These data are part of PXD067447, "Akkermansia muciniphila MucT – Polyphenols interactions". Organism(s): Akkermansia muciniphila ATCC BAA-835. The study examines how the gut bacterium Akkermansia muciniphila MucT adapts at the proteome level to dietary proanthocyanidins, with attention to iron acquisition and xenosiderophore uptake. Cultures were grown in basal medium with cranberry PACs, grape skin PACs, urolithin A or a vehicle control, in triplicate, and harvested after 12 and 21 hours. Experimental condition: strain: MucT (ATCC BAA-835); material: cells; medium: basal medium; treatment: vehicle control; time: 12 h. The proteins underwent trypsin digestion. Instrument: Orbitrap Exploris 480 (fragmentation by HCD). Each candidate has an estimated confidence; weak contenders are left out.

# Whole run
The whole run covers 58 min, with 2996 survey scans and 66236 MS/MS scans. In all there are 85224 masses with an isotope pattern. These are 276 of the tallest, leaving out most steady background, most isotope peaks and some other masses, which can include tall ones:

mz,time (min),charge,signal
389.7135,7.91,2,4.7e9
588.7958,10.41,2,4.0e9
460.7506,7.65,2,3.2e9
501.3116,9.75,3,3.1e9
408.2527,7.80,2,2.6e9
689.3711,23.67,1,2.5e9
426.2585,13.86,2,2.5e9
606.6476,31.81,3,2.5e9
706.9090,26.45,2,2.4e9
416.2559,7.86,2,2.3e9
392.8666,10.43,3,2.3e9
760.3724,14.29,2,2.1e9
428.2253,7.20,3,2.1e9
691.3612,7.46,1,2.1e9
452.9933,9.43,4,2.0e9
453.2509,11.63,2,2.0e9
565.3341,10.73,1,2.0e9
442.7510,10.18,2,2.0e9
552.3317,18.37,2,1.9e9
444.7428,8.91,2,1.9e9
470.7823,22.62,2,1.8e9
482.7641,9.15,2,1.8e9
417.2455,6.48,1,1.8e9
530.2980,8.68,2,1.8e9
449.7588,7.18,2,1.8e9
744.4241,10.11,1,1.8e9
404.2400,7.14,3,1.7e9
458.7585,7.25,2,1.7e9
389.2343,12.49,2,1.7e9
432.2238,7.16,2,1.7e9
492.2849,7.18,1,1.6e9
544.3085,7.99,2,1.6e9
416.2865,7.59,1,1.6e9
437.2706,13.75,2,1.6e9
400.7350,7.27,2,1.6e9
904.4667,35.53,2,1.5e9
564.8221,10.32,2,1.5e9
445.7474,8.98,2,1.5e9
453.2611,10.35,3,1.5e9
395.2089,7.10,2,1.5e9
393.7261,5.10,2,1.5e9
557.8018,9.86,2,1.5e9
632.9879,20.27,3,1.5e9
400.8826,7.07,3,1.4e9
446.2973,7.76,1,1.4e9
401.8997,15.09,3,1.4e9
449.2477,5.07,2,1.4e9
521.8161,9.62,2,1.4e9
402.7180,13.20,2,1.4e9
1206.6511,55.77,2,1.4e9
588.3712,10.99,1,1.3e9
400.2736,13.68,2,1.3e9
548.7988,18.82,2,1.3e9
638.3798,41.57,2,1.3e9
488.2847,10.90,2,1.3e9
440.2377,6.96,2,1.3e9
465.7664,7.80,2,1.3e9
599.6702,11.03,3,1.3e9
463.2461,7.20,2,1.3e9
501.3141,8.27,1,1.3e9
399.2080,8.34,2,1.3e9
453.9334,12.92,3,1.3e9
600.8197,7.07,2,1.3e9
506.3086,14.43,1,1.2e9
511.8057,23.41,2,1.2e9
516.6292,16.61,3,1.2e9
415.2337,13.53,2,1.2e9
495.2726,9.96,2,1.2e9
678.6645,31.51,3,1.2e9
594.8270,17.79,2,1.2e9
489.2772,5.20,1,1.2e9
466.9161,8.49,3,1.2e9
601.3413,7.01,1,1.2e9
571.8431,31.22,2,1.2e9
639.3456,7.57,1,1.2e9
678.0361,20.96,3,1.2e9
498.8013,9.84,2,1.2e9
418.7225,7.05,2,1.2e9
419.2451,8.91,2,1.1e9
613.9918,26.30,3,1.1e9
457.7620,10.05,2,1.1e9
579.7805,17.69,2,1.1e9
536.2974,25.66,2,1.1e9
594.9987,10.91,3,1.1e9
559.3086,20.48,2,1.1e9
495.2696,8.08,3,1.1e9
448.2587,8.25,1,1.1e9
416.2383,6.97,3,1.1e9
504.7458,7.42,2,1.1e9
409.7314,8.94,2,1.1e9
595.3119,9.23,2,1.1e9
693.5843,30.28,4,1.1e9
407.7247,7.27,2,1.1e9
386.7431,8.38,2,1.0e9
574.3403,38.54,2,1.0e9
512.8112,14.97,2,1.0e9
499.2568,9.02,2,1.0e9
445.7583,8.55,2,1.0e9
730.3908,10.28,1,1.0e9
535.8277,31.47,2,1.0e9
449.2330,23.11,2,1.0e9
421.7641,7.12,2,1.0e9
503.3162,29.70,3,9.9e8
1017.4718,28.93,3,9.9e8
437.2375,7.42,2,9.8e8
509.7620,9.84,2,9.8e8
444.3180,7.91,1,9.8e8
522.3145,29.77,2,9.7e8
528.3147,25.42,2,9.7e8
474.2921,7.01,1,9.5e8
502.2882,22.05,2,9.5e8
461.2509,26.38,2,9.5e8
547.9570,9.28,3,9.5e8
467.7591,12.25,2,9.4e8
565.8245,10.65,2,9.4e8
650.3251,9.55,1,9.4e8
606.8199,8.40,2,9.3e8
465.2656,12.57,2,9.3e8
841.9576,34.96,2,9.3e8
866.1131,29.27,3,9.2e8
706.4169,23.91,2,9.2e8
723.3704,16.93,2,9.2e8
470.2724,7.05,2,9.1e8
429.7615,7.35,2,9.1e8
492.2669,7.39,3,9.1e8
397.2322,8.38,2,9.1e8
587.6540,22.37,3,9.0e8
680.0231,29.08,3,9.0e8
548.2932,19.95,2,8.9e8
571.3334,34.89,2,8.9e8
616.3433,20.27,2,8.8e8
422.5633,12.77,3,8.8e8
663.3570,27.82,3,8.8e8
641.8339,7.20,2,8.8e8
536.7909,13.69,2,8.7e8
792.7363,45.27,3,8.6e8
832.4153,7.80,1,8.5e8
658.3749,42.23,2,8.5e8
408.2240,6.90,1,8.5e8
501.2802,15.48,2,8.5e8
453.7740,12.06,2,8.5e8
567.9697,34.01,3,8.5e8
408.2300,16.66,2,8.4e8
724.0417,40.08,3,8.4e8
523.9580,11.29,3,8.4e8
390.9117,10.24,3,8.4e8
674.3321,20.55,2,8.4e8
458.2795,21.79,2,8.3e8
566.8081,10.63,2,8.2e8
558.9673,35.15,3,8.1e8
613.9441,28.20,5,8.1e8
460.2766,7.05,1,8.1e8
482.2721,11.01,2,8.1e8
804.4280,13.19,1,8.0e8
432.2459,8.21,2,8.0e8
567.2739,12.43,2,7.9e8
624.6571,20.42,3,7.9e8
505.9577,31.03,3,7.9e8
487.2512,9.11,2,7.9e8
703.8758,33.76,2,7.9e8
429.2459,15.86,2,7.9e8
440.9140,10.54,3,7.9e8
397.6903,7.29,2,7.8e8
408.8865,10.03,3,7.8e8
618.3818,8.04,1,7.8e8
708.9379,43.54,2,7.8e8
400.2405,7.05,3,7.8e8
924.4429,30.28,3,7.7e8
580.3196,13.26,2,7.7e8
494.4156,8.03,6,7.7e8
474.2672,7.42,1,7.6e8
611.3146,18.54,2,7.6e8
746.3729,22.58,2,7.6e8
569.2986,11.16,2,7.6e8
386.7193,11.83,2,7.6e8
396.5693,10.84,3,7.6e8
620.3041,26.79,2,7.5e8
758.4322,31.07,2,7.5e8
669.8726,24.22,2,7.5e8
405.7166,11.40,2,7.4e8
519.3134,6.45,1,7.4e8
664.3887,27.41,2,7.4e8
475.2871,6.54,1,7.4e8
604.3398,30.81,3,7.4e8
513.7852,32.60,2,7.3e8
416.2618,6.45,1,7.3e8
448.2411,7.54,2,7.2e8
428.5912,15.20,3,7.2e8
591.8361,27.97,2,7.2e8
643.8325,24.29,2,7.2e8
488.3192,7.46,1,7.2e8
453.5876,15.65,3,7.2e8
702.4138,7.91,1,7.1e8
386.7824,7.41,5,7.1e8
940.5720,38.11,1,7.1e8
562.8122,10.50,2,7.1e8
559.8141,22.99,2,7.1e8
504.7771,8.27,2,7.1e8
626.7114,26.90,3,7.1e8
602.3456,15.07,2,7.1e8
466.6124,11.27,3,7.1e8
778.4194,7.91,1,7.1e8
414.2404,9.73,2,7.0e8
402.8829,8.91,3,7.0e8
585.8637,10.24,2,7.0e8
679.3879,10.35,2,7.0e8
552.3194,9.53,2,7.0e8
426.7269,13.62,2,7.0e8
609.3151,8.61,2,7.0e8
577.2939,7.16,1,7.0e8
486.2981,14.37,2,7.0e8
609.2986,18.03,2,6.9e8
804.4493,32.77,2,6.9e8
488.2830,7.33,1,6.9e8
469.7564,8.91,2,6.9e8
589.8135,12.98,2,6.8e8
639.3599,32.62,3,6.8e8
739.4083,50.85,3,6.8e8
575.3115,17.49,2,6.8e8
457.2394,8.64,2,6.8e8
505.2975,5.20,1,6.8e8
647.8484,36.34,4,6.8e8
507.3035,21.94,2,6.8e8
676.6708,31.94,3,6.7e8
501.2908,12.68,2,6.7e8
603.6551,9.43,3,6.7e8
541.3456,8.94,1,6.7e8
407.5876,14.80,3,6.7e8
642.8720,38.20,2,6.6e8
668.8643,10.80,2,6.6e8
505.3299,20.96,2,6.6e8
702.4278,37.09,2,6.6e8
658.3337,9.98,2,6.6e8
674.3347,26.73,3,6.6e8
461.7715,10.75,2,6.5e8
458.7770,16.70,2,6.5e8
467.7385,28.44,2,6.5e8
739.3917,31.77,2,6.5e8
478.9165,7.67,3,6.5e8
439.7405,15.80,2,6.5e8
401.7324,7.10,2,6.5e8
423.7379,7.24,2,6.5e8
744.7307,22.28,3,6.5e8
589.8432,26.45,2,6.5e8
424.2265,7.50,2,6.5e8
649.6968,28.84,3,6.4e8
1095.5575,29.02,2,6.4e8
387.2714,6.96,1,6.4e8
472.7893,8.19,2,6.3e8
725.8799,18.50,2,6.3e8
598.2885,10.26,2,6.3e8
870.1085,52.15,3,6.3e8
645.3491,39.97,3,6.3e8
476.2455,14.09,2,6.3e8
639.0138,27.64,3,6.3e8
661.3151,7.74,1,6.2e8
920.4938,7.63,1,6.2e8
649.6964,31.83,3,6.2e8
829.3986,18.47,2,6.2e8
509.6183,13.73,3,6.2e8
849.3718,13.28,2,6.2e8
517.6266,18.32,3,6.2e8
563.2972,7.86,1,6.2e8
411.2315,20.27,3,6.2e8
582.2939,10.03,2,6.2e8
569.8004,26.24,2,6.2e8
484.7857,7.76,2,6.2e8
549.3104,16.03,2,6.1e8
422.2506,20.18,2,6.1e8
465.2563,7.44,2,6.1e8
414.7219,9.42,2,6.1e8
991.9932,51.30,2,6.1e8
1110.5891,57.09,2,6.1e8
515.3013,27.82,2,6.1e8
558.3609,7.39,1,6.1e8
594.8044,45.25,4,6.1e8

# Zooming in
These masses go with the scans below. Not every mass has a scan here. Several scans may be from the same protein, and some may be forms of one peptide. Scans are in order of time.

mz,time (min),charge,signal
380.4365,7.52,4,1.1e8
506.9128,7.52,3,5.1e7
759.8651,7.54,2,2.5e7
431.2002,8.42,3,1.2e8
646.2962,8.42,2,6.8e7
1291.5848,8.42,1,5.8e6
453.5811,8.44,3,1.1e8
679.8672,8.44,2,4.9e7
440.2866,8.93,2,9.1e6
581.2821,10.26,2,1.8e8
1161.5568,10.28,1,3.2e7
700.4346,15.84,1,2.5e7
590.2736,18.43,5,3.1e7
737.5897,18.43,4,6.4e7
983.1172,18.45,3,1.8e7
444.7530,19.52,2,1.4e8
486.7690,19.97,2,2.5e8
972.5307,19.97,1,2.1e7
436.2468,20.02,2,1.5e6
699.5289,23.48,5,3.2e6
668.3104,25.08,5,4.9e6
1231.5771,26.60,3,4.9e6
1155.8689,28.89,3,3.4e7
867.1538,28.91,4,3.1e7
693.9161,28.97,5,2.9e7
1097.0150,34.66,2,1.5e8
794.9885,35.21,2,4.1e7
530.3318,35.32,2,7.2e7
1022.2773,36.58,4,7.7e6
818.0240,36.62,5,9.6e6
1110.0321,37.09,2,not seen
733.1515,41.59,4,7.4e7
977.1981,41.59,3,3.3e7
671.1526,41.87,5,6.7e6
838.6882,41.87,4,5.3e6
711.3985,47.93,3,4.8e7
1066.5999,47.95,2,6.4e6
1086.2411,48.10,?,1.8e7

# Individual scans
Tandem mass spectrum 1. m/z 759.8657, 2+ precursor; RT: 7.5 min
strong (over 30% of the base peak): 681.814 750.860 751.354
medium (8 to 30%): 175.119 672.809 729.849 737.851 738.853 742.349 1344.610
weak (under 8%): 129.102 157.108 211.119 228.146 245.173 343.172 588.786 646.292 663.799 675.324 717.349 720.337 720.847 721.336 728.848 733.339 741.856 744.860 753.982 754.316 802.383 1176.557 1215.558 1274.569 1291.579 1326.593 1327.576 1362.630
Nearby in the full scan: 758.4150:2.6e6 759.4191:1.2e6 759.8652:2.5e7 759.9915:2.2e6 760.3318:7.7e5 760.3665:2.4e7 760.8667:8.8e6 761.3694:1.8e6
First choice: ARDMSRPTHYER (high)
From: beta-galactosidase (Amuc_0824, B2UQC2)
Assigned peaks: [(751.35, "parent-NH3++"), (750.86, "parent-H2O++"), (175.12, "y1+"), (672.81, "b11++"), (1344.61, "b11+"), (343.17, "b3+"), (646.29, "y10++"), (802.38, "y6+"), (1176.56, "y9+"), (717.35, "b6+"), (1327.58, "b11-NH3+"), (588.79, "y9++"), (1291.58, "y10+"), (1326.59, "b11-H2O+"), (228.15, "b2+"), (211.12, "b2-NH3+"), (157.11, "y1-H2O+"), (1274.57, "y10-NH3+"), (663.80, "b11-H2O++"), (1215.56, "b10+")]

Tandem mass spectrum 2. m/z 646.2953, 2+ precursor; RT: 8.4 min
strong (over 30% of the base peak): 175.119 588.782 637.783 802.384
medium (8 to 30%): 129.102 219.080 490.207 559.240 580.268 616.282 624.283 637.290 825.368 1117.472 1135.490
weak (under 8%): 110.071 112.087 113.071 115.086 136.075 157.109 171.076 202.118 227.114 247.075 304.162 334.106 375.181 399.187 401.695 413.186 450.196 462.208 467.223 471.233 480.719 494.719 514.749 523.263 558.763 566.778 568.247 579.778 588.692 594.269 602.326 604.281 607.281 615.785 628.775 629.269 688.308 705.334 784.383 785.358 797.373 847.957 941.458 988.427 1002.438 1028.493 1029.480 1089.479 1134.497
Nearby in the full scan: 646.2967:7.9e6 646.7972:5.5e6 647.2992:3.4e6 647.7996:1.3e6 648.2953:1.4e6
Against scan 1, the neutral mass is about 227.14 Da lighter. The peaks in common include scan 1's y1+, y6+ and y9++. Moved by the same mass, divided by the ion's charge: scan 1's b6+ to 490.21 (b4+ here), b10+ to 988.43 (b8+ here), b11+ to 1117.47 (b9+ here), b11++ to 559.24 (b9++ here).
First choice: DMSRPTHYER (very high)
From: beta-galactosidase (Amuc_0824, B2UQC2)
Assigned peaks: [(588.78, "y9++"), (637.78, "parent-NH3++"), (802.38, "y6+"), (175.12, "y1+"), (1117.47, "b9+"), (637.29, "parent-H2O++"), (490.21, "b4+"), (219.08, "a2+"), (825.37, "b7+"), (580.27, "y9-NH3++"), (559.24, "b9++"), (1089.48, "a9+"), (1028.49, "y8-NH3+"), (514.75, "y8-NH3++"), (247.08, "b2+"), (988.43, "b8+"), (136.08, "immonium Y"), (523.26, "y8++"), (413.19, "b7++"), (401.70, "y6++"), (604.28, "y4+"), (494.72, "b8++"), (112.09, "immonium R-NH3"), (471.23, "y7-NH3++"), (579.78, "y9-H2O++"), (467.22, "y3+"), (688.31, "b6+"), (785.36, "y6-NH3+"), (110.07, "immonium H"), (450.20, "y3-NH3+"), (304.16, "y2+"), (334.11, "b3+"), (157.11, "y1-H2O+"), (941.46, "y7-NH3+"), (375.18, "internal MSR"), (797.37, "a7+"), (705.33, "y5+")]

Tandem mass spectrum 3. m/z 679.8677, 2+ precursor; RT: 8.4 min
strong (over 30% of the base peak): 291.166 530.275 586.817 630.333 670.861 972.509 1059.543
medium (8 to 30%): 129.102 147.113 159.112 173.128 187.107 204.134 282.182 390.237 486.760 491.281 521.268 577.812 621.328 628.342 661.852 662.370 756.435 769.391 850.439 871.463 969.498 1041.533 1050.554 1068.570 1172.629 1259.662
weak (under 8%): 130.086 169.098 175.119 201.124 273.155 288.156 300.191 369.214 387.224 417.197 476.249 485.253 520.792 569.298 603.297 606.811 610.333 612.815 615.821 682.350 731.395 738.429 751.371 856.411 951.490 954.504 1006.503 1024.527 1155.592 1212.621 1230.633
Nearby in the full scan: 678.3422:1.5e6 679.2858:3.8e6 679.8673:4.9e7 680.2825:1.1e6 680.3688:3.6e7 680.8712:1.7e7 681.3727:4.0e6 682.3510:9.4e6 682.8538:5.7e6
First choice: VSLSTDKHTVSGK (very high)
From: beta-galactosidase (Amuc_0824, B2UQC2)
Assigned peaks: [(630.33, "y12++"), (1059.54, "y10+"), (586.82, "y11++"), (291.17, "y3+"), (670.86, "parent-H2O++"), (530.28, "y10++"), (972.51, "y9+"), (628.34, "y6+"), (187.11, "b2+"), (282.18, "b3-H2O+"), (756.44, "y7+"), (1172.63, "y11+"), (491.28, "y5+"), (871.46, "y8+"), (204.13, "y2+"), (850.44, "b8-H2O+"), (1068.57, "b10+"), (621.33, "y12-H2O++"), (390.24, "y4+"), (969.50, "b9+"), (129.10, "y1-H2O+"), (1050.55, "b10-H2O+"), (159.11, "a2+"), (1041.53, "y10-H2O+"), (577.81, "y11-H2O++"), (147.11, "y1+"), (521.27, "y10-H2O++"), (1259.66, "y12+"), (173.13, "internal SL-CO"), (486.76, "y9++"), (1155.59, "b11+"), (387.22, "b4+"), (201.12, "internal SL"), (610.33, "y6-H2O+"), (606.81, "b12++"), (476.25, "b9-H2O++"), (130.09, "y1-NH3+"), (288.16, "internal SLS"), (603.30, "b6+"), (951.49, "b9-H2O+"), (417.20, "internal LSTD"), (731.40, "b7+"), (569.30, "b11-H2O++"), (485.25, "b9++"), (300.19, "b3+"), (1212.62, "b12+"), (273.16, "y3-H2O+"), (169.10, "b2-H2O+"), (369.21, "b4-H2O+"), (954.50, "y9-H2O+"), (738.43, "y7-H2O+")]

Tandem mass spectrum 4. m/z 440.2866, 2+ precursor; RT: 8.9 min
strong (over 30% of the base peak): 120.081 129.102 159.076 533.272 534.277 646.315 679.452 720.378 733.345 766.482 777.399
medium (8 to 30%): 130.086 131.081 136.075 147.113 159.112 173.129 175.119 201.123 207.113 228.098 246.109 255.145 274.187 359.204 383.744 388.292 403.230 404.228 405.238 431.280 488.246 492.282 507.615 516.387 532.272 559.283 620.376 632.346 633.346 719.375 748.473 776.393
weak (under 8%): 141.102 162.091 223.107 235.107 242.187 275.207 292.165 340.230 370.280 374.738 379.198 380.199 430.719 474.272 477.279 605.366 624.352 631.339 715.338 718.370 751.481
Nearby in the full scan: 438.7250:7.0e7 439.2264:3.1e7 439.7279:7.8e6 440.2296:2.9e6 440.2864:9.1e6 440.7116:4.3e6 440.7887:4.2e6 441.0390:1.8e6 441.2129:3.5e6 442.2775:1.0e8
First choice: ISYKLKK (very high)
From: beta-galactosidase (Amuc_0824, B2UQC2)
Assigned peaks: [(766.48, "y6+"), (129.10, "y1-H2O+"), (679.45, "y5+"), (383.74, "y6++"), (492.28, "b4+"), (173.13, "a2+"), (147.11, "y1+"), (201.12, "b2+"), (516.39, "y4+"), (136.08, "immonium Y"), (388.29, "y3+"), (130.09, "y1-NH3+"), (431.28, "parent-H2O++"), (748.47, "y6-H2O+"), (605.37, "b5+"), (340.23, "y5++"), (370.28, "y3-H2O+"), (379.20, "internal SYK"), (275.21, "y2+"), (474.27, "b4-H2O+"), (374.74, "y6-H2O++")]
Apparently also in the isolation window: TGSVEEVR (2+), giving b2+ 159.08, y1+ 175.12, b3+ 246.11, y2+ 274.19, y3+ 403.23, y4+ 532.27, y5+ 631.34, y6+ 718.37

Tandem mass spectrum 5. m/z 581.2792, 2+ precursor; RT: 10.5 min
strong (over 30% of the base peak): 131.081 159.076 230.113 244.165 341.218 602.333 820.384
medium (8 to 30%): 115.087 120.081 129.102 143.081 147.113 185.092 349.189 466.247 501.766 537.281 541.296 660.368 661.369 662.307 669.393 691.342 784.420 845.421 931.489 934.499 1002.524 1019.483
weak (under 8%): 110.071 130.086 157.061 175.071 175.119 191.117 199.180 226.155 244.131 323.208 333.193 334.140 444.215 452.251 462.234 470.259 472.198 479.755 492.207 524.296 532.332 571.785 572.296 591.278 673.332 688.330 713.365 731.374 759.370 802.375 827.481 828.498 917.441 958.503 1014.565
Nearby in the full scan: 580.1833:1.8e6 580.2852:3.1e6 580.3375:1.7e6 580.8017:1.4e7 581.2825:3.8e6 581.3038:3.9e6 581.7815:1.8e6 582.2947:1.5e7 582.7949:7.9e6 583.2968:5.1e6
First choice: AASSNEPGVMAK (high)
From: beta-galactosidase (Amuc_0824, B2UQC2)
Assigned peaks: [(602.33, "y6+"), (230.11, "b3+"), (129.10, "y1-H2O+"), (143.08, "b2+"), (147.11, "y1+"), (115.09, "a2+"), (349.19, "y3+"), (1019.48, "y10+"), (845.42, "y8+"), (731.37, "y7+"), (130.09, "y1-NH3+"), (713.37, "y7-H2O+")]
Apparently also in the isolation window: SAAFDKAEPPK (2+), giving b2+ 159.08, y2+ 244.17, y3+ 341.22, y4+ 470.26, b5+ 492.21, y5+ 541.30, y6+ 669.39, b7+ 691.34, y7+ 784.42, b8+ 820.38, b9+ 917.44, y8+ 931.49, y9+ 1002.52

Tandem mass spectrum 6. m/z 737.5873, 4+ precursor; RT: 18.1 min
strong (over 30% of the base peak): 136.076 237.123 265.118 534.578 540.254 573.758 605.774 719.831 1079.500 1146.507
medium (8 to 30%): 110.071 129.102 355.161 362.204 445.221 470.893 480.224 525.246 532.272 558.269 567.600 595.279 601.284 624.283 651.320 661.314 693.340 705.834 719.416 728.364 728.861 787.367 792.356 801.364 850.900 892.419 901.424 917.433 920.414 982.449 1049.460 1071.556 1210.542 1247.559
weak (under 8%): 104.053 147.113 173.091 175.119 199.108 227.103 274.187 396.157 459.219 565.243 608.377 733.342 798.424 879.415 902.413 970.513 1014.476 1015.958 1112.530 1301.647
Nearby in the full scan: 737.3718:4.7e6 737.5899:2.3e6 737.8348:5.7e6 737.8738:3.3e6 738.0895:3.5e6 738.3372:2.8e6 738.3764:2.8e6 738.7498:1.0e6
First choice: GVNRHESHPETGHYVTPEQMEEEVR (high)
From: beta-galactosidase (Amuc_0824, B2UQC2)
Assigned peaks: [(719.83, "b13++"), (1146.51, "y9+"), (573.76, "y9++"), (136.08, "immonium Y"), (534.58, "b14+++"), (480.22, "b13+++"), (801.36, "b14++"), (892.42, "b16-H2O++"), (850.90, "b15++"), (920.41, "y7+"), (792.36, "y6+"), (917.43, "b8+"), (901.42, "b16++"), (601.28, "b16+++"), (1247.56, "y10+"), (661.31, "y5+"), (567.60, "b15+++"), (624.28, "y10++"), (1049.46, "y8+"), (129.10, "a2+"), (693.34, "b6+"), (532.27, "y4+"), (110.07, "immonium H"), (355.16, "internal PEQ"), (459.22, "b8++"), (274.19, "y2+"), (227.10, "internal PE"), (175.12, "y1+"), (565.24, "y9-NH3++"), (1015.96, "y17++"), (104.05, "immonium M"), (199.11, "internal TP")]
Apparently also in the isolation window: TATETTAHWITNK (2+), giving y1+ 147.11, b2+ 173.09, y3+ 362.20, y6+ 798.42, y8+ 970.51, y9+ 1071.56, b10+ 1112.53, y11+ 1301.65

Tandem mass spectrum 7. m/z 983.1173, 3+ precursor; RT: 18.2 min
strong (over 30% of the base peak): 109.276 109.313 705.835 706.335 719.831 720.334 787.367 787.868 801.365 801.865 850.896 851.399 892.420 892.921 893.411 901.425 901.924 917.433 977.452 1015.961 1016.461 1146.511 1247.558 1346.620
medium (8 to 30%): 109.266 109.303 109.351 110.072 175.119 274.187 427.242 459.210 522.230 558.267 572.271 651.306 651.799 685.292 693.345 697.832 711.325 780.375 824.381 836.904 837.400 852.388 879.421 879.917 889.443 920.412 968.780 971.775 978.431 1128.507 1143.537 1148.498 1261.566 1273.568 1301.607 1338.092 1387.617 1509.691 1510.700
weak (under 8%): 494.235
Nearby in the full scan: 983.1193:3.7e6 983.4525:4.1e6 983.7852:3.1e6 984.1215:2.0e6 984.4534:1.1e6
Same neutral mass as scan 6, at another charge and at about the same time. Recurring here: scan 6's b15++, b16++, y1+, y2+, y7+, y9+, y10+ and y17++.
First choice: GVNRHESHPETGHYVTPEQMEEEVR (very high)
From: beta-galactosidase (Amuc_0824, B2UQC2)
Assigned peaks: [(851.40, "b15++ M+1"), (1146.51, "y9+"), (801.87, "b14++ M+1"), (917.43, "b8+"), (720.33, "b13++ M+1"), (1016.46, "y17++ M+1"), (719.83, "b13++"), (977.45, "parent-NH3+++"), (1247.56, "y10+"), (892.92, "b16-NH3++"), (801.37, "b14++"), (901.92, "b16++ M+1"), (850.90, "b15++"), (1346.62, "y11+"), (1015.96, "y17++"), (892.42, "b16-H2O++"), (901.43, "b16++"), (274.19, "y2+"), (1510.70, "y12+ M+1"), (1509.69, "y12+"), (693.35, "b6+"), (175.12, "y1+"), (1143.54, "b10+"), (1128.51, "y9-H2O+"), (852.39, "y14++"), (920.41, "y7+"), (651.31, "b12++"), (572.27, "b10++"), (889.44, "a8+"), (427.24, "b4+"), (1301.61, "b12+"), (110.07, "immonium H"), (780.38, "b7+"), (711.33, "b13-NH3++"), (522.23, "internal PETGH"), (1387.62, "y23-NH3++"), (685.29, "internal PETGHY")]

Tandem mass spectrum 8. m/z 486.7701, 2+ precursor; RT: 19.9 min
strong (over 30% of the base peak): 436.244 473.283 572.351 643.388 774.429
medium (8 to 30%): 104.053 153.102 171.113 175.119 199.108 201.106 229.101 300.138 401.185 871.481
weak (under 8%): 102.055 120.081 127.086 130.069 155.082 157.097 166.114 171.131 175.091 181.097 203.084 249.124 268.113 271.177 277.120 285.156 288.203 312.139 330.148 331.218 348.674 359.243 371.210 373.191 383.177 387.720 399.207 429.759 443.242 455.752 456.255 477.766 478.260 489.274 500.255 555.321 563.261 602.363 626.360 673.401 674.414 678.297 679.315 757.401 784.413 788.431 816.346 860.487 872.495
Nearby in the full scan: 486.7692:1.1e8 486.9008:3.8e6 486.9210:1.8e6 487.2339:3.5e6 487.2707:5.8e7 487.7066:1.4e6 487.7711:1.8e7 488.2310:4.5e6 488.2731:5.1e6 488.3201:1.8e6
First choice: TPMAVNALR (very high)
From: beta-galactosidase (Amuc_0824, B2UQC2)
Assigned peaks: [(643.39, "y6+"), (774.43, "y7+"), (436.24, "y8++"), (572.35, "y5+"), (473.28, "y4+"), (171.11, "a2+"), (201.11, "internal PM-CO"), (199.11, "b2+"), (104.05, "immonium M"), (871.48, "y8+"), (229.10, "internal PM"), (175.12, "y1+"), (300.14, "internal PMA"), (401.19, "b4+"), (330.15, "b3+"), (359.24, "y3+"), (312.14, "b3-H2O+"), (477.77, "parent-H2O++"), (203.08, "internal MA"), (175.09, "internal MA-CO"), (288.20, "y2+"), (456.26, "y4-NH3+"), (399.21, "internal PMAV"), (478.26, "parent-NH3++"), (387.72, "y7++"), (500.26, "b5+"), (181.10, "b2-H2O+"), (757.40, "y7-NH3+"), (373.19, "a4+"), (271.18, "y2-NH3+"), (285.16, "internal AVN"), (626.36, "y6-NH3+"), (383.18, "b4-H2O+"), (555.32, "y5-NH3+")]

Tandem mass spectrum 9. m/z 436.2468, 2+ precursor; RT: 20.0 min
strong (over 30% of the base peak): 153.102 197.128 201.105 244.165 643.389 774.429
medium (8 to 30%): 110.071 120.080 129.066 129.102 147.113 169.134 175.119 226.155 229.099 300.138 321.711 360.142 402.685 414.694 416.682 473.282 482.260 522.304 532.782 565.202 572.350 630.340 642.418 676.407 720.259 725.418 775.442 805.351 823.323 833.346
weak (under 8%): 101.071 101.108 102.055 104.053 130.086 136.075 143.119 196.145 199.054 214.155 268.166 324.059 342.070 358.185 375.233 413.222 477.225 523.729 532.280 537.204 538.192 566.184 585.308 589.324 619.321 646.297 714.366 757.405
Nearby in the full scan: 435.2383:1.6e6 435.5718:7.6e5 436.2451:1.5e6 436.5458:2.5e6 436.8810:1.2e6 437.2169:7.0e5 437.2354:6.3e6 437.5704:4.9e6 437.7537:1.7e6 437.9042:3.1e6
Relative to scan 8, the neutral mass is about 101.05 Da lighter. Recurring here: scan 8's y1+, y4+, y5+, y6+ and y7+. Moved by the same mass: that scan's b3+ to 229.10 (b2+ here), b4+ to 300.14 (b3+ here).
First choice: PMAVNALR (very high)
From: beta-galactosidase (Amuc_0824, B2UQC2)
Assigned peaks: [(643.39, "y6+"), (774.43, "y7+"), (201.11, "a2+"), (572.35, "y5+"), (175.12, "y1+"), (229.10, "b2+"), (300.14, "b3+"), (473.28, "y4+"), (104.05, "immonium M"), (757.41, "y7-NH3+")]

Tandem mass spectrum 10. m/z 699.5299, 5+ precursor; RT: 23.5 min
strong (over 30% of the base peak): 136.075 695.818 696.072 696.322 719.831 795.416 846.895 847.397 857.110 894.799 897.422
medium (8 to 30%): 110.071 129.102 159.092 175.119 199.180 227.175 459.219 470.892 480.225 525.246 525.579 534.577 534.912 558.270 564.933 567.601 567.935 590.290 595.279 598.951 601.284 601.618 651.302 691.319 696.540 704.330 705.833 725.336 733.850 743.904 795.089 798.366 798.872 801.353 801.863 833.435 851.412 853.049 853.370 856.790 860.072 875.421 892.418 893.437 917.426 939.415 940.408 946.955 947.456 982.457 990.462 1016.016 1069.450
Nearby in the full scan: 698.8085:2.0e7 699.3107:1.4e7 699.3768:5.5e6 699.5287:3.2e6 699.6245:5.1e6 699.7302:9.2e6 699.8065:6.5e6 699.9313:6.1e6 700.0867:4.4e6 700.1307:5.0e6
Against scan 7, this peptide measures about 546.28 Da heavier. Shared peaks include that scan's b8+, b12++, b13++, b14++ and y1+.
First choice: GVNRHESHPETGHYVTPEQMEEEVRMMKR (high)
From: beta-galactosidase (Amuc_0824, B2UQC2)
Assigned peaks: [(847.40, "y13++ M+1"), (846.90, "y13++"), (719.83, "b13++"), (897.42, "y14++"), (136.08, "immonium Y"), (534.91, "b14+++ M+1"), (564.93, "y13+++"), (534.58, "b14+++"), (480.23, "b13+++"), (567.94, "b15+++ M+1"), (947.46, "y15++ M+1"), (129.10, "a2+"), (601.62, "b16+++ M+1"), (567.60, "b15+++"), (917.43, "b8+"), (110.07, "immonium H"), (733.85, "y11++"), (601.28, "b16+++"), (946.96, "y15++"), (798.87, "y12++ M+1"), (175.12, "y1+"), (459.22, "b8++"), (892.42, "b16-H2O++"), (725.34, "y11-NH3++"), (798.37, "y12++"), (651.30, "b12++"), (801.35, "b14++")]

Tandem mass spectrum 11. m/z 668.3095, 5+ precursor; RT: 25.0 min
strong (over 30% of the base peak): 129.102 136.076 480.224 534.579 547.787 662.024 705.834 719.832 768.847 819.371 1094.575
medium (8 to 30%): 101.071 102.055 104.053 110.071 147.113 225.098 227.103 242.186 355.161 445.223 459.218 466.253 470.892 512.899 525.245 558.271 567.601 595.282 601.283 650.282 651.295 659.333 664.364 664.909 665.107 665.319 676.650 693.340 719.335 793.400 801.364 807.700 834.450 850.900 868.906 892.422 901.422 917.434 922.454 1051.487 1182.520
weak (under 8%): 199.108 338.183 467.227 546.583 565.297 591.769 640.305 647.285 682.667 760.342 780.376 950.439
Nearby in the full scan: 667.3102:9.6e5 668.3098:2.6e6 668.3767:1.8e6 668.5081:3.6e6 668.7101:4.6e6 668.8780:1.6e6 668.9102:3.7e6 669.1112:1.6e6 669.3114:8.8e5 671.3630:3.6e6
Relative to scan 10, the neutral mass is about 156.10 Da lighter. Shared peaks include that scan's b8+, b8++, b13++, b13+++, b14++, b14+++, b15+++ and b16+++. Moved by the same mass, divided by the ion's charge: that scan's y13++ to 768.85 (y12++ here), y13+++ to 512.90 (y12+++ here), y14++ to 819.37 (y13++ here), y15++ to 868.91 (y14++ here).
First choice: GVNRHESHPETGHYVTPEQMEEEVRMMK (very high)
From: beta-galactosidase (Amuc_0824, B2UQC2)
Assigned peaks: [(719.83, "b13++"), (768.85, "y12++"), (136.08, "immonium Y"), (819.37, "y13++"), (129.10, "a2+"), (480.22, "b13+++"), (534.58, "b14+++"), (601.28, "b16+++"), (512.90, "y12+++"), (567.60, "b15+++"), (801.36, "b14++"), (917.43, "b8+"), (110.07, "immonium H"), (922.45, "y7+"), (850.90, "b15++"), (459.22, "b8++"), (807.70, "y20+++"), (719.34, "b19+++"), (1051.49, "y8+"), (901.42, "b16++"), (892.42, "b16-H2O++"), (676.65, "b18+++"), (665.11, "parent-NH3^5 M+1"), (355.16, "internal PEQ"), (868.91, "y14++"), (147.11, "y1+"), (104.05, "immonium M"), (664.36, "y5+"), (693.34, "b6+"), (793.40, "y6+"), (102.06, "immonium E"), (664.91, "parent-NH3^5"), (225.10, "internal SH"), (227.10, "internal PE"), (101.07, "immonium Q"), (565.30, "y4+"), (199.11, "internal TP"), (546.58, "y13+++"), (950.44, "y15++"), (780.38, "b7+"), (647.29, "y10-NH3++"), (591.77, "y9++")]

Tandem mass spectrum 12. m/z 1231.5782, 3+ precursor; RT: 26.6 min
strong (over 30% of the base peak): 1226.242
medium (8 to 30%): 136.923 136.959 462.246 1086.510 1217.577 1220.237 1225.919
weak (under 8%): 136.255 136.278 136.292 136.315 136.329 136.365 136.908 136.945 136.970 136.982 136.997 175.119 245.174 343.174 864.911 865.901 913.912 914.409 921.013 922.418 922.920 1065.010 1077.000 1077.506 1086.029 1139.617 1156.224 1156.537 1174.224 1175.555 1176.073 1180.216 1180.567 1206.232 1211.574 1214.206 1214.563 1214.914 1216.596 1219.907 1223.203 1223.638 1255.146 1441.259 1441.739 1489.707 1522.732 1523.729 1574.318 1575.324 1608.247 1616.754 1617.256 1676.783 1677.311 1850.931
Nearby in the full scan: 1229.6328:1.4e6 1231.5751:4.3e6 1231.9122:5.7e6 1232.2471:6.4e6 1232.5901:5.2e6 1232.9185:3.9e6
First choice: ARDMSRPTHYERNNDIVDLGSNQYPSVDWTR (low)
From: beta-galactosidase (Amuc_0824, B2UQC2), if the peptide is right
Assigned peaks: [(462.25, "y3+"), (1225.92, "parent-NH3+++"), (1077.51, "b18-NH3++"), (1523.73, "y13+ M+1"), (922.92, "b15++ M+1"), (343.17, "b3+"), (1522.73, "y13+"), (914.41, "b15-NH3++ M+1"), (922.42, "b15++"), (175.12, "y1+"), (864.91, "b14++"), (1077.00, "b18-H2O++"), (913.91, "b15-NH3++")]

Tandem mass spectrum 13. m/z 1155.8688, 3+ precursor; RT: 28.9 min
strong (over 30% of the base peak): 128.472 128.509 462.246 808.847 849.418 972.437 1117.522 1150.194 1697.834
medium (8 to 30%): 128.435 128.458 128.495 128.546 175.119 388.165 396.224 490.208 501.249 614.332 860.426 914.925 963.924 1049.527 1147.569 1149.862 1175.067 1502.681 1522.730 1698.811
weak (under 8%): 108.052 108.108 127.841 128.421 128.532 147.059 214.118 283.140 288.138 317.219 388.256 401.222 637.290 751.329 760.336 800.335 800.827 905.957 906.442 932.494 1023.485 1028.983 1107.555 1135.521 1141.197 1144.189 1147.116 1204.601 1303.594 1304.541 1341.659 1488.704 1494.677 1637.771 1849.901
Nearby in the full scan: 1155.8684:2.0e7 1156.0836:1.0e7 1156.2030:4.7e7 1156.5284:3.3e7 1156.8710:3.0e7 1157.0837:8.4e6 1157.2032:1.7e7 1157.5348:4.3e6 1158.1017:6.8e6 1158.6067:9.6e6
Compared with scan 2, this peptide measures about 2174.01 Da heavier. Recurring here: that scan's b4+ and y1+. Shifted by that mass, divided by the ion's charge: scan 2's y6++ to 1488.70 (y25++ here).
First choice: DMSRPTHYERNNDIVDLGSNQYPSVDWTR (high)
From: beta-galactosidase (Amuc_0824, B2UQC2)
Assigned peaks: [(972.44, "b16++"), (1150.19, "parent-NH3+++"), (808.85, "b13++"), (462.25, "y3+"), (1117.52, "y28+++"), (1522.73, "y13+"), (1502.68, "b26++"), (1149.86, "parent-H2O+++"), (860.43, "y7+"), (490.21, "b4+"), (914.93, "b15++"), (175.12, "y1+"), (963.92, "b16-NH3++"), (1175.07, "y20++"), (800.34, "b13-NH3++"), (1303.59, "b22++"), (751.33, "b12++"), (1488.70, "y25++"), (1849.90, "y16+"), (1023.49, "y8+"), (1028.98, "b17++"), (637.29, "b10++"), (1637.77, "y14+")]

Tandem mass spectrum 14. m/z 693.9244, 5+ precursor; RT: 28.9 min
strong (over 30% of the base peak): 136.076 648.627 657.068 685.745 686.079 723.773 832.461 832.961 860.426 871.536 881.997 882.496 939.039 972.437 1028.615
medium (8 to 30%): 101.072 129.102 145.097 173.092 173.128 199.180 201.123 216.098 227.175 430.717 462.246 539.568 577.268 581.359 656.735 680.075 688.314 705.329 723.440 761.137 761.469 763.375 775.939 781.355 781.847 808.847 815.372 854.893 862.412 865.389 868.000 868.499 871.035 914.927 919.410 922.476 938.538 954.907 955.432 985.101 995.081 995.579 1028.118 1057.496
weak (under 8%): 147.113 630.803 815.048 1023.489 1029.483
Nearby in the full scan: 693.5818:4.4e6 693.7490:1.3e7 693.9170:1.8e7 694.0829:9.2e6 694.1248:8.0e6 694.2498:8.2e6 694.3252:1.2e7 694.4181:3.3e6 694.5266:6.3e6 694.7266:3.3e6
Same neutral mass as scan 13, at another charge and at about the same time. Recurring here: scan 13's b13++, b15++, b16++, y3+, y7+ and y8+.
First choice: DMSRPTHYERNNDIVDLGSNQYPSVDWTR (high)
From: beta-galactosidase (Amuc_0824, B2UQC2)
Assigned peaks: [(860.43, "y7+"), (136.08, "immonium Y"), (972.44, "b16++"), (648.63, "b16+++"), (430.72, "y7++"), (808.85, "b13++"), (914.93, "b15++"), (865.39, "b14++"), (763.38, "y6+"), (539.57, "b13+++"), (705.33, "y12++"), (577.27, "y4+"), (688.31, "b6+"), (1057.50, "b18++"), (101.07, "immonium Q"), (462.25, "y3+"), (815.05, "b21+++"), (1023.49, "y8+")]

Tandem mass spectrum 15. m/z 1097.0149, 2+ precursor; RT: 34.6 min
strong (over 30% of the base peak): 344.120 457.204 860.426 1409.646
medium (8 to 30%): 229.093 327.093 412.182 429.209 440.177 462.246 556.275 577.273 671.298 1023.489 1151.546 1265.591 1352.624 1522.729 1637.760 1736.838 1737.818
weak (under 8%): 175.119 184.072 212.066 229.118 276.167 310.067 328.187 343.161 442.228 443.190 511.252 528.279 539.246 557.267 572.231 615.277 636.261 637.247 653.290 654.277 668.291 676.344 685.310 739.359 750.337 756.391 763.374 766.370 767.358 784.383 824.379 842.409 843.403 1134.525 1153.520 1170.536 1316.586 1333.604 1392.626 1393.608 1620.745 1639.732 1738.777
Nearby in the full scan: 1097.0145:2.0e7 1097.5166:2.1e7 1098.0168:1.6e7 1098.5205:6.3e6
Relative to scan 13, this peptide measures about 1272.57 Da lighter. Recurring here: that scan's y1+, y3+, y7+, y8+, y13+ and y14+.
First choice: NNDIVDLGSNQYPSVDWTR (very high)
From: beta-galactosidase (Amuc_0824, B2UQC2)
Assigned peaks: [(860.43, "y7+"), (344.12, "b3+"), (1409.65, "y12+"), (457.20, "b4+"), (229.09, "b2+"), (1023.49, "y8+"), (462.25, "y3+"), (577.27, "y4+"), (1637.76, "y14+"), (1352.62, "y11+"), (1522.73, "y13+"), (429.21, "a4+"), (671.30, "b6+"), (1736.84, "y15+"), (1265.59, "y10+"), (327.09, "b3-NH3+"), (1151.55, "y9+"), (440.18, "b4-NH3+"), (556.28, "b5+"), (763.37, "y6+"), (175.12, "y1+"), (767.36, "b7-NH3+"), (654.28, "b6-NH3+"), (343.16, "internal NDI"), (1392.63, "y12-NH3+"), (276.17, "y2+"), (784.38, "b7+"), (212.07, "b2-NH3+"), (539.25, "b5-NH3+"), (653.29, "b6-H2O+"), (1170.54, "b11+"), (843.40, "y7-NH3+"), (1134.53, "y9-NH3+"), (1153.52, "b11-NH3+"), (676.34, "y5+"), (1333.60, "b12+"), (328.19, "internal DIV"), (842.41, "y7-H2O+"), (528.28, "a5+"), (442.23, "internal NDIV"), (756.39, "a7+"), (1316.59, "b12-NH3+"), (229.12, "internal DI"), (824.38, "b8-NH3+"), (766.37, "b7-H2O+")]

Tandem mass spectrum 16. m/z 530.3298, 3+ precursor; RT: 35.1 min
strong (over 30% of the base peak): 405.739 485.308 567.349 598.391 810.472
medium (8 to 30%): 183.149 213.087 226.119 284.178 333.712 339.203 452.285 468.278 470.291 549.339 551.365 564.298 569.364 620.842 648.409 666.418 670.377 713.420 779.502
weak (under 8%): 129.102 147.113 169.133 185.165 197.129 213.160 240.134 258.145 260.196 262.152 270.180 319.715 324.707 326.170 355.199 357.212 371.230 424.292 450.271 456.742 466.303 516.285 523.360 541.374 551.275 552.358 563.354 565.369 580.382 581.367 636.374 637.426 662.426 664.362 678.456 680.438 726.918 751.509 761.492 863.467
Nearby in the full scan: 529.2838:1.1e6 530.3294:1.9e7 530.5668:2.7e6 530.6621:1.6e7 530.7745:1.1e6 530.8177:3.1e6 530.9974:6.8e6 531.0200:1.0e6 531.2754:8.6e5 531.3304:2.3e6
First choice: EKIVVPIPDIPQLK (very high)
From: beta-galactosidase (Amuc_0824, B2UQC2)
Assigned peaks: [(810.47, "y7+"), (485.31, "y4+"), (405.74, "y7++"), (598.39, "y5+"), (569.36, "b5+"), (666.42, "b6+"), (713.42, "y6+"), (213.09, "internal PD"), (468.28, "y4-NH3+"), (779.50, "b7+"), (339.20, "internal IPQ"), (333.71, "b6++"), (226.12, "internal PQ"), (452.29, "b4-H2O+"), (648.41, "b6-H2O+"), (761.49, "b7-H2O+"), (326.17, "internal IPD"), (357.21, "y6++"), (664.36, "internal PDIPQL"), (169.13, "internal VP-CO"), (129.10, "y1-H2O+"), (260.20, "y2+"), (371.23, "b3+"), (581.37, "y5-NH3+"), (213.16, "internal IV"), (324.71, "b6-H2O++"), (258.15, "b2+"), (197.13, "internal VP"), (185.17, "internal IV-CO"), (147.11, "y1+"), (751.51, "a7+"), (240.13, "b2-H2O+"), (541.37, "a5+")]

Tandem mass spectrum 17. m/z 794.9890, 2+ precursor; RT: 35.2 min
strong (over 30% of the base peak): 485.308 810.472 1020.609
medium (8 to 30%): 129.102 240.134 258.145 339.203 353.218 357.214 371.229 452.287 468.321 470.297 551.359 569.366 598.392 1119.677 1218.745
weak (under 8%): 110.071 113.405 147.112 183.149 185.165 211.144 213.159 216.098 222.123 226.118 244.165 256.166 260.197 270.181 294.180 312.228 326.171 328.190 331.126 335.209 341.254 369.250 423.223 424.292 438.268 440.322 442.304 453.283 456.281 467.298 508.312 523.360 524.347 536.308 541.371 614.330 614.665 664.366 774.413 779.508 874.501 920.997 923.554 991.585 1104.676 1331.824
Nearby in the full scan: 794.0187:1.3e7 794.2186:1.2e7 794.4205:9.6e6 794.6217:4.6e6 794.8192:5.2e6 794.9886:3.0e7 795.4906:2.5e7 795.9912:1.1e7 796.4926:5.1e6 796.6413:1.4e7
The same neutral mass as scan 16, at another charge and at about the same time. The peaks in common include that scan's b3+, b5+, b7+, y1+, y2+, y4+, y5+ and y7+.
First choice: EKIVVPIPDIPQLK (very high)
From: beta-galactosidase (Amuc_0824, B2UQC2)
Assigned peaks: [(1020.61, "y9+"), (485.31, "y4+"), (810.47, "y7+"), (1119.68, "y10+"), (371.23, "b3+"), (240.13, "b2-H2O+"), (470.30, "b4+"), (569.37, "b5+"), (1218.75, "y11+"), (598.39, "y5+"), (452.29, "b4-H2O+"), (258.15, "b2+"), (129.10, "y1-H2O+"), (551.36, "b5-H2O+"), (339.20, "internal IPQ"), (353.22, "b3-H2O+"), (1331.82, "y12+"), (541.37, "a5+"), (440.32, "internal KIVV"), (213.16, "internal IV"), (536.31, "internal PIPDI"), (326.17, "internal IPD"), (442.30, "a4+"), (923.55, "y8+"), (226.12, "internal PQ"), (341.25, "internal KIV"), (779.51, "b7+"), (183.15, "internal PI-CO"), (312.23, "internal IVV"), (664.37, "internal PDIPQL"), (185.17, "internal IV-CO"), (211.14, "internal PI"), (1104.68, "b10+"), (147.11, "y1+"), (423.22, "internal PIPD"), (991.59, "b9+"), (260.20, "y2+"), (467.30, "y4-H2O+")]

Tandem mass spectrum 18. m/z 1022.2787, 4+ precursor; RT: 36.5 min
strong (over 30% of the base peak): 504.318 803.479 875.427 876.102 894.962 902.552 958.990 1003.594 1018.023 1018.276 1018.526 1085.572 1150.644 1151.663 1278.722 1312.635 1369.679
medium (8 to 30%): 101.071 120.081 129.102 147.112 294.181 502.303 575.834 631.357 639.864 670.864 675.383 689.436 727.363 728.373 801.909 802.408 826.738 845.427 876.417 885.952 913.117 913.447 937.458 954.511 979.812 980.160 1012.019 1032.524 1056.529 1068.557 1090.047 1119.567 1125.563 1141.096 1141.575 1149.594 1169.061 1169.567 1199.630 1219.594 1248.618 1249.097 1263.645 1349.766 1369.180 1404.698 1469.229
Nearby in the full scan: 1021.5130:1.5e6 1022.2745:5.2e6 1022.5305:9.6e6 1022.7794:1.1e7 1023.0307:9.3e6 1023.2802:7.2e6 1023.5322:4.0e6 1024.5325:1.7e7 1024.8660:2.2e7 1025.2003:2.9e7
First choice: VSLSTDKHTVSGKDFSVQFDASTGELAQFTVNGKPLFK (very high)
From: beta-galactosidase (Amuc_0824, B2UQC2)
Assigned peaks: [(504.32, "y4+"), (1150.64, "y10+"), (1003.59, "y9+"), (1018.28, "parent-NH3++++ M+1"), (1312.64, "b25++"), (803.48, "y7+"), (1018.53, "parent-NH3++++ M+2"), (894.96, "b17++"), (1018.02, "parent-NH3++++"), (958.99, "b18++"), (902.55, "y8+"), (1369.68, "b26++ M+1"), (875.43, "b25+++"), (1278.72, "y11+"), (1085.57, "y20++"), (913.45, "b26+++ M+1"), (1169.57, "b22++ M+1"), (689.44, "y6+"), (1404.70, "b27++"), (1349.77, "y12+"), (1149.59, "y21++"), (802.41, "b15++ M+1"), (120.08, "immonium F"), (129.10, "y1-H2O+"), (1032.52, "b19++"), (294.18, "y2+"), (845.43, "b16++"), (1012.02, "y19++"), (801.91, "b15++"), (1125.56, "b21++"), (575.83, "y10++"), (1068.56, "b10+"), (1090.05, "b20++"), (147.11, "y1+"), (728.37, "b14++"), (101.07, "immonium Q"), (675.38, "y12++"), (1369.18, "b26++"), (639.86, "y11++"), (670.86, "b13++"), (885.95, "b17-H2O++"), (1141.10, "y21-NH3++"), (954.51, "y18++"), (631.36, "y11-NH3++"), (1169.06, "b22++"), (502.30, "y9++"), (1219.59, "b23++"), (913.12, "b26+++")]

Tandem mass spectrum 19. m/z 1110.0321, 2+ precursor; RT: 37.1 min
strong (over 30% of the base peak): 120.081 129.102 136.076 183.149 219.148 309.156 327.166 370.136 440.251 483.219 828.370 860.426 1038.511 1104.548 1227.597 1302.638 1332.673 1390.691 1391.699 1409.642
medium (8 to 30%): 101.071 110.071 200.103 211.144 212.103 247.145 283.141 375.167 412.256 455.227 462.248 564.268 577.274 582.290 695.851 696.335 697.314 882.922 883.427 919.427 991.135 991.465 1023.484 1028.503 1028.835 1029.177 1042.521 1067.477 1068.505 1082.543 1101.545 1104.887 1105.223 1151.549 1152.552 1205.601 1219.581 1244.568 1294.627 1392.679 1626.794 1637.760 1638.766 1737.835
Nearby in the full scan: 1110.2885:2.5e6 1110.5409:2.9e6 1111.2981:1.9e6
Against scan 15, this peptide measures about 26.03 Da heavier. Shared peaks include that scan's y3+, y4+, y7+, y8+, y9+, y12+ and y14+.
First choice: (+26)-NNDIVDLGSNQYPSVDWTR (high)
From: beta-galactosidase (Amuc_0824, B2UQC2)
Assigned peaks: [(370.14, "b3+"), (860.43, "y7+"), (483.22, "b4+"), (136.08, "immonium Y"), (1409.64, "y12+"), (697.31, "b6+"), (1023.48, "y8+"), (577.27, "y4+"), (1638.77, "y14+ M+1"), (1068.51, "b10+"), (582.29, "b5+"), (101.07, "immonium Q"), (455.23, "a4+"), (1637.76, "y14+"), (1151.55, "y9+"), (462.25, "y3+")]

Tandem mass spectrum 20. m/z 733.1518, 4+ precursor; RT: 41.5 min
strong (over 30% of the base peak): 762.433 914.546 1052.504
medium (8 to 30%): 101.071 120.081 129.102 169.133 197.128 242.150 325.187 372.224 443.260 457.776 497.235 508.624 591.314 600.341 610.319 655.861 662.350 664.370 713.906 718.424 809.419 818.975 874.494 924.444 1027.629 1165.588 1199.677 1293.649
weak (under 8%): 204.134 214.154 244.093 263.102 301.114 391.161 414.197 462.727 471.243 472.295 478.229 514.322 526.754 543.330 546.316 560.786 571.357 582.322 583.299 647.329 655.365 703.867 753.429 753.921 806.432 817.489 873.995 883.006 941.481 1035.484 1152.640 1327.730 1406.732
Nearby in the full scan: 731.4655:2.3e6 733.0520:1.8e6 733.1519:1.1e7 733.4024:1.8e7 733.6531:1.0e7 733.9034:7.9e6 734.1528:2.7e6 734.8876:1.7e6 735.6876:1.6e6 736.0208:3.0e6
First choice: KGYELAFDQLQLPVQGDLPVFKAPAGK (very high)
From: beta-galactosidase (Amuc_0824, B2UQC2)
Assigned peaks: [(762.43, "y15++"), (1052.50, "b9+"), (914.55, "y9+"), (664.37, "y13++"), (372.22, "y4+"), (508.62, "y15+++"), (662.35, "b6+"), (818.98, "y16++"), (169.13, "internal PV-CO"), (1165.59, "b10+"), (809.42, "b7+"), (1199.68, "y12+"), (1293.65, "b11+"), (101.07, "immonium Q"), (610.32, "internal PVQGDL"), (197.13, "internal PV"), (924.44, "b8+"), (443.26, "y5+"), (325.19, "internal PVQ"), (655.86, "y13-NH3++"), (497.24, "internal PVQGD"), (120.08, "immonium F"), (718.42, "y7+"), (713.91, "y14++"), (591.31, "b5+"), (1027.63, "y10+"), (242.15, "internal QL"), (129.10, "y1-H2O+"), (457.78, "y9++"), (874.49, "y17-NH3++"), (600.34, "y12++"), (655.37, "y13-H2O++"), (526.75, "b9++"), (571.36, "y6+"), (214.15, "internal QL-CO"), (583.30, "b10++"), (1406.73, "b12+"), (263.10, "internal FD"), (244.09, "internal DQ"), (1327.73, "y13+"), (703.87, "b12++"), (462.73, "b8++"), (753.92, "y15-NH3++"), (546.32, "y16+++"), (301.11, "internal QGD"), (391.16, "internal FDQ"), (514.32, "y10++"), (543.33, "internal PVFKA"), (883.01, "y17++"), (817.49, "y8+"), (647.33, "b11++"), (753.43, "y15-H2O++"), (478.23, "b4+"), (874.00, "y17-H2O++"), (204.13, "y2+"), (1035.48, "b9-NH3+"), (472.30, "internal PVFK"), (414.20, "internal QGDL")]

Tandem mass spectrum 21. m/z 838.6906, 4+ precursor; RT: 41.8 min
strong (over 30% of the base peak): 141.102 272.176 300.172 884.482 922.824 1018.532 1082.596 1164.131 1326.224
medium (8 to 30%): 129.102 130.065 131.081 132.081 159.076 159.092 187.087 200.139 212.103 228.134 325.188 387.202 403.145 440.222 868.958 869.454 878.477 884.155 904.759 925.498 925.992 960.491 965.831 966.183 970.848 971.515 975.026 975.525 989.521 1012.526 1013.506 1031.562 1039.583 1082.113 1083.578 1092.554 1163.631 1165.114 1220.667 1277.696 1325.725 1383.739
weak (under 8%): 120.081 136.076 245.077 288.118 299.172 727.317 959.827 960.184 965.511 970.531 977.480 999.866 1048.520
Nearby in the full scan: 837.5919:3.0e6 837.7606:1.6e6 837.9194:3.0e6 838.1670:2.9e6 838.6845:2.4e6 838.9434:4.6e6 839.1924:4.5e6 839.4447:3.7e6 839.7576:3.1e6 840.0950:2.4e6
First choice: LWSAEDPNLYTLVLTLKRDGKTEEMVSSR (high)
From: beta-galactosidase (Amuc_0824, B2UQC2)
Assigned peaks: [(1164.13, "y20++ M+1"), (300.17, "b2+"), (272.18, "a2+"), (1163.63, "y20++"), (925.99, "y16++ M+1"), (884.16, "y23+++"), (975.53, "y17++ M+1"), (1082.11, "y19++"), (159.09, "immonium W"), (869.45, "y15++ M+1"), (925.50, "y16++"), (975.03, "y17++"), (1325.73, "y23++"), (1031.56, "y18++"), (403.15, "internal SAED"), (868.96, "y15++"), (387.20, "b3+"), (325.19, "internal PNL"), (440.22, "b4-H2O+"), (136.08, "immonium Y"), (1048.52, "y9-H2O+"), (970.53, "b17-H2O++"), (288.12, "internal SAE"), (965.51, "y25+++")]

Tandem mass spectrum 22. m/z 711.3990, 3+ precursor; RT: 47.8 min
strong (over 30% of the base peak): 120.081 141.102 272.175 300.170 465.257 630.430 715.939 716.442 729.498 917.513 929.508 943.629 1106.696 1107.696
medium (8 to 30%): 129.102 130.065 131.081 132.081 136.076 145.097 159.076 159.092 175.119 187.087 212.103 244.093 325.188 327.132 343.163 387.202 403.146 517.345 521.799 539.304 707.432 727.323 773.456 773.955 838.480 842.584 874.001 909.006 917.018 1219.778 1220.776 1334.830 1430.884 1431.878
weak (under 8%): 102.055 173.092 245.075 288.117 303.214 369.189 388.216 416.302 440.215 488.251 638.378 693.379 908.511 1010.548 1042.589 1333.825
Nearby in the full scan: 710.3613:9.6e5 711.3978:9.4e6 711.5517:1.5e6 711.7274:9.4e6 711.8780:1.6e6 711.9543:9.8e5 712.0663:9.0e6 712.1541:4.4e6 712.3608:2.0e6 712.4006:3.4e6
Compared with scan 21, this peptide measures about 1219.56 Da lighter. Recurring here: scan 21's b2+ and b3+. Shifted by that mass, divided by the ion's charge: scan 21's y23++ to 715.94 (y12++ here).
First choice: LWSAEDPNLYTLVLTLKR (very high)
From: beta-galactosidase (Amuc_0824, B2UQC2)
Assigned peaks: [(1107.70, "y9+ M+1"), (272.18, "a2+"), (943.63, "y8+"), (300.17, "b2+"), (1106.70, "y9+"), (715.94, "y12++"), (630.43, "y5+"), (729.50, "y6+"), (159.09, "immonium W"), (842.58, "y7+"), (517.35, "y4+"), (175.12, "y1+"), (136.08, "immonium Y"), (325.19, "internal PNL"), (1430.88, "y12+"), (917.02, "y16++"), (707.43, "y12-NH3++"), (403.15, "internal SAED"), (1219.78, "y10+"), (773.46, "y13++"), (387.20, "b3+"), (327.13, "internal DPN"), (440.22, "internal DPNL"), (288.12, "internal SAE"), (416.30, "y3+"), (369.19, "b3-H2O+"), (303.21, "y2+"), (102.06, "immonium E"), (1333.83, "y11+"), (488.25, "internal PNLY")]
Apparently also in the isolation window: ATGMTDEDLSRPFIAICNSFNEVIPGHVHLNR (5+), giving b2+ 173.09, y4+ 539.30, y5+ 638.38, y8+ 929.51, y9+ 1042.59

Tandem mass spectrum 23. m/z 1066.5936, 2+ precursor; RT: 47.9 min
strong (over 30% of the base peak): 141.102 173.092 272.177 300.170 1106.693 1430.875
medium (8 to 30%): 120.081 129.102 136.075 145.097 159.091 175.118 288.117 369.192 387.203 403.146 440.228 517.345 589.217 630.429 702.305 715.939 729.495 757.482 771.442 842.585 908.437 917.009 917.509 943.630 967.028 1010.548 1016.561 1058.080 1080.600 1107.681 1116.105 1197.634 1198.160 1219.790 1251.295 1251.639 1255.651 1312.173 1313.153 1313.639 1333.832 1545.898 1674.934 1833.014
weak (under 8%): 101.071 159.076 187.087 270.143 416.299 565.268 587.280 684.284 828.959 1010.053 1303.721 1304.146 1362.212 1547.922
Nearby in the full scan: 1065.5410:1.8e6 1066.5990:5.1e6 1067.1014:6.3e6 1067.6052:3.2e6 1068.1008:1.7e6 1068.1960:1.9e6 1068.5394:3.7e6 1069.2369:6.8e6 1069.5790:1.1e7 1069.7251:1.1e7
The same neutral mass as scan 22, in a different charge state and at about the same time. The peaks in common include scan 22's y7+, y8+, y9+, y10+, y11+, y12+, y12++ and y16++.
First choice: LWSAEDPNLYTLVLTLKR (very high)
From: beta-galactosidase (Amuc_0824, B2UQC2)
Assigned peaks: [(1430.88, "y12+"), (300.17, "b2+"), (1106.69, "y9+"), (272.18, "a2+"), (943.63, "y8+"), (715.94, "y12++"), (1545.90, "y13+"), (630.43, "y5+"), (403.15, "internal SAED"), (387.20, "b3+"), (702.31, "b6+"), (917.51, "y16++ M+1"), (729.50, "y6+"), (440.23, "b4-H2O+"), (175.12, "y1+"), (517.35, "y4+"), (917.01, "y16++"), (842.59, "y7+"), (1833.01, "y16+"), (1010.55, "y17++ M+1"), (1219.79, "y10+"), (1674.93, "y14+"), (159.09, "immonium W"), (369.19, "b3-H2O+"), (136.08, "immonium Y"), (1058.08, "parent-NH3++"), (1333.83, "y11+"), (288.12, "internal SAE"), (1010.05, "y17++"), (416.30, "y3+"), (828.96, "y14-H2O++"), (159.08, "internal SA"), (587.28, "b5+")]

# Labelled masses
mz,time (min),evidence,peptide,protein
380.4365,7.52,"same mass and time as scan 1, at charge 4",ARDMSRPTHYER,beta-galactosidase (B2UQC2)
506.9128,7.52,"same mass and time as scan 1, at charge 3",ARDMSRPTHYER,beta-galactosidase (B2UQC2)
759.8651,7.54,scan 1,ARDMSRPTHYER,beta-galactosidase (B2UQC2)
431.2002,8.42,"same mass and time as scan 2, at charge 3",DMSRPTHYER,beta-galactosidase (B2UQC2)
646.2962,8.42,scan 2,DMSRPTHYER,beta-galactosidase (B2UQC2)
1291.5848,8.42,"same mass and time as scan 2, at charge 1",DMSRPTHYER,beta-galactosidase (B2UQC2)
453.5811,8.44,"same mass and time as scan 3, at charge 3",VSLSTDKHTVSGK,beta-galactosidase (B2UQC2)
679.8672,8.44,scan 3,VSLSTDKHTVSGK,beta-galactosidase (B2UQC2)
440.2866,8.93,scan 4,ISYKLKK,beta-galactosidase (B2UQC2)
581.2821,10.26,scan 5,AASSNEPGVMAK,beta-galactosidase (B2UQC2)
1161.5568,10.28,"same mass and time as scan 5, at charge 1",AASSNEPGVMAK,beta-galactosidase (B2UQC2)
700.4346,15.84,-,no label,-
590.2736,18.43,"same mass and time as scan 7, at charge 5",GVNRHESHPETGHYVTPEQMEEEVR,beta-galactosidase (B2UQC2)
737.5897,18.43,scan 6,GVNRHESHPETGHYVTPEQMEEEVR,beta-galactosidase (B2UQC2)
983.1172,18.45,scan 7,GVNRHESHPETGHYVTPEQMEEEVR,beta-galactosidase (B2UQC2)
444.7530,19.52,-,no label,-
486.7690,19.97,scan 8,TPMAVNALR,beta-galactosidase (B2UQC2)
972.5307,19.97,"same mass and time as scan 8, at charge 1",TPMAVNALR,beta-galactosidase (B2UQC2)
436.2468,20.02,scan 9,PMAVNALR,beta-galactosidase (B2UQC2)
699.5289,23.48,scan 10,GVNRHESHPETGHYVTPEQMEEEVRMMKR,beta-galactosidase (B2UQC2)
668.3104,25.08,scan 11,GVNRHESHPETGHYVTPEQMEEEVRMMK,beta-galactosidase (B2UQC2)
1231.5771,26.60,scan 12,ARDMSRPTHYERNNDIVDLGSNQYPSVDWTR (uncertain),"beta-galactosidase (B2UQC2), if the peptide is right"
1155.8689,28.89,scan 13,DMSRPTHYERNNDIVDLGSNQYPSVDWTR,beta-galactosidase (B2UQC2)
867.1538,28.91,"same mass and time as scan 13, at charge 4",DMSRPTHYERNNDIVDLGSNQYPSVDWTR,beta-galactosidase (B2UQC2)
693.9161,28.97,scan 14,DMSRPTHYERNNDIVDLGSNQYPSVDWTR,beta-galactosidase (B2UQC2)
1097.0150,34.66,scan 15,NNDIVDLGSNQYPSVDWTR,beta-galactosidase (B2UQC2)
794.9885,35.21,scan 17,EKIVVPIPDIPQLK,beta-galactosidase (B2UQC2)
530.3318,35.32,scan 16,EKIVVPIPDIPQLK,beta-galactosidase (B2UQC2)
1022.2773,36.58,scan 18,VSLSTDKHTVSGKDFSVQFDASTGELAQFTVNGKPLFK,beta-galactosidase (B2UQC2)
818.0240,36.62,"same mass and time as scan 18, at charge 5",VSLSTDKHTVSGKDFSVQFDASTGELAQFTVNGKPLFK,beta-galactosidase (B2UQC2)
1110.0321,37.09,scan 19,(+26)-NNDIVDLGSNQYPSVDWTR,beta-galactosidase (B2UQC2)
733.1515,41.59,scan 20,KGYELAFDQLQLPVQGDLPVFKAPAGK,beta-galactosidase (B2UQC2)
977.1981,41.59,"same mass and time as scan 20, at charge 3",KGYELAFDQLQLPVQGDLPVFKAPAGK,beta-galactosidase (B2UQC2)
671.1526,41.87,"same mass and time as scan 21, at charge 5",LWSAEDPNLYTLVLTLKRDGKTEEMVSSR,beta-galactosidase (B2UQC2)
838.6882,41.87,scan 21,LWSAEDPNLYTLVLTLKRDGKTEEMVSSR,beta-galactosidase (B2UQC2)
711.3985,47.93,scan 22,LWSAEDPNLYTLVLTLKR,beta-galactosidase (B2UQC2)
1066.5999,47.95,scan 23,LWSAEDPNLYTLVLTLKR,beta-galactosidase (B2UQC2)
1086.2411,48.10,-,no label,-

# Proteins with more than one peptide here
- Scans 1, 2, 3, 4, 5, 6, 7, 8, 9, 10, 11, 13, 14, 15, 16, 17, 18, 19, 20, 21, 22 and 23: 17 peptides of beta-galactosidase (Amuc_0824, B2UQC2). These scans cover residues 366-394, 418-446, 543-573, 730-743, 755-761 and 768-853 of its 1264 residues. Scan 12 may belong here too.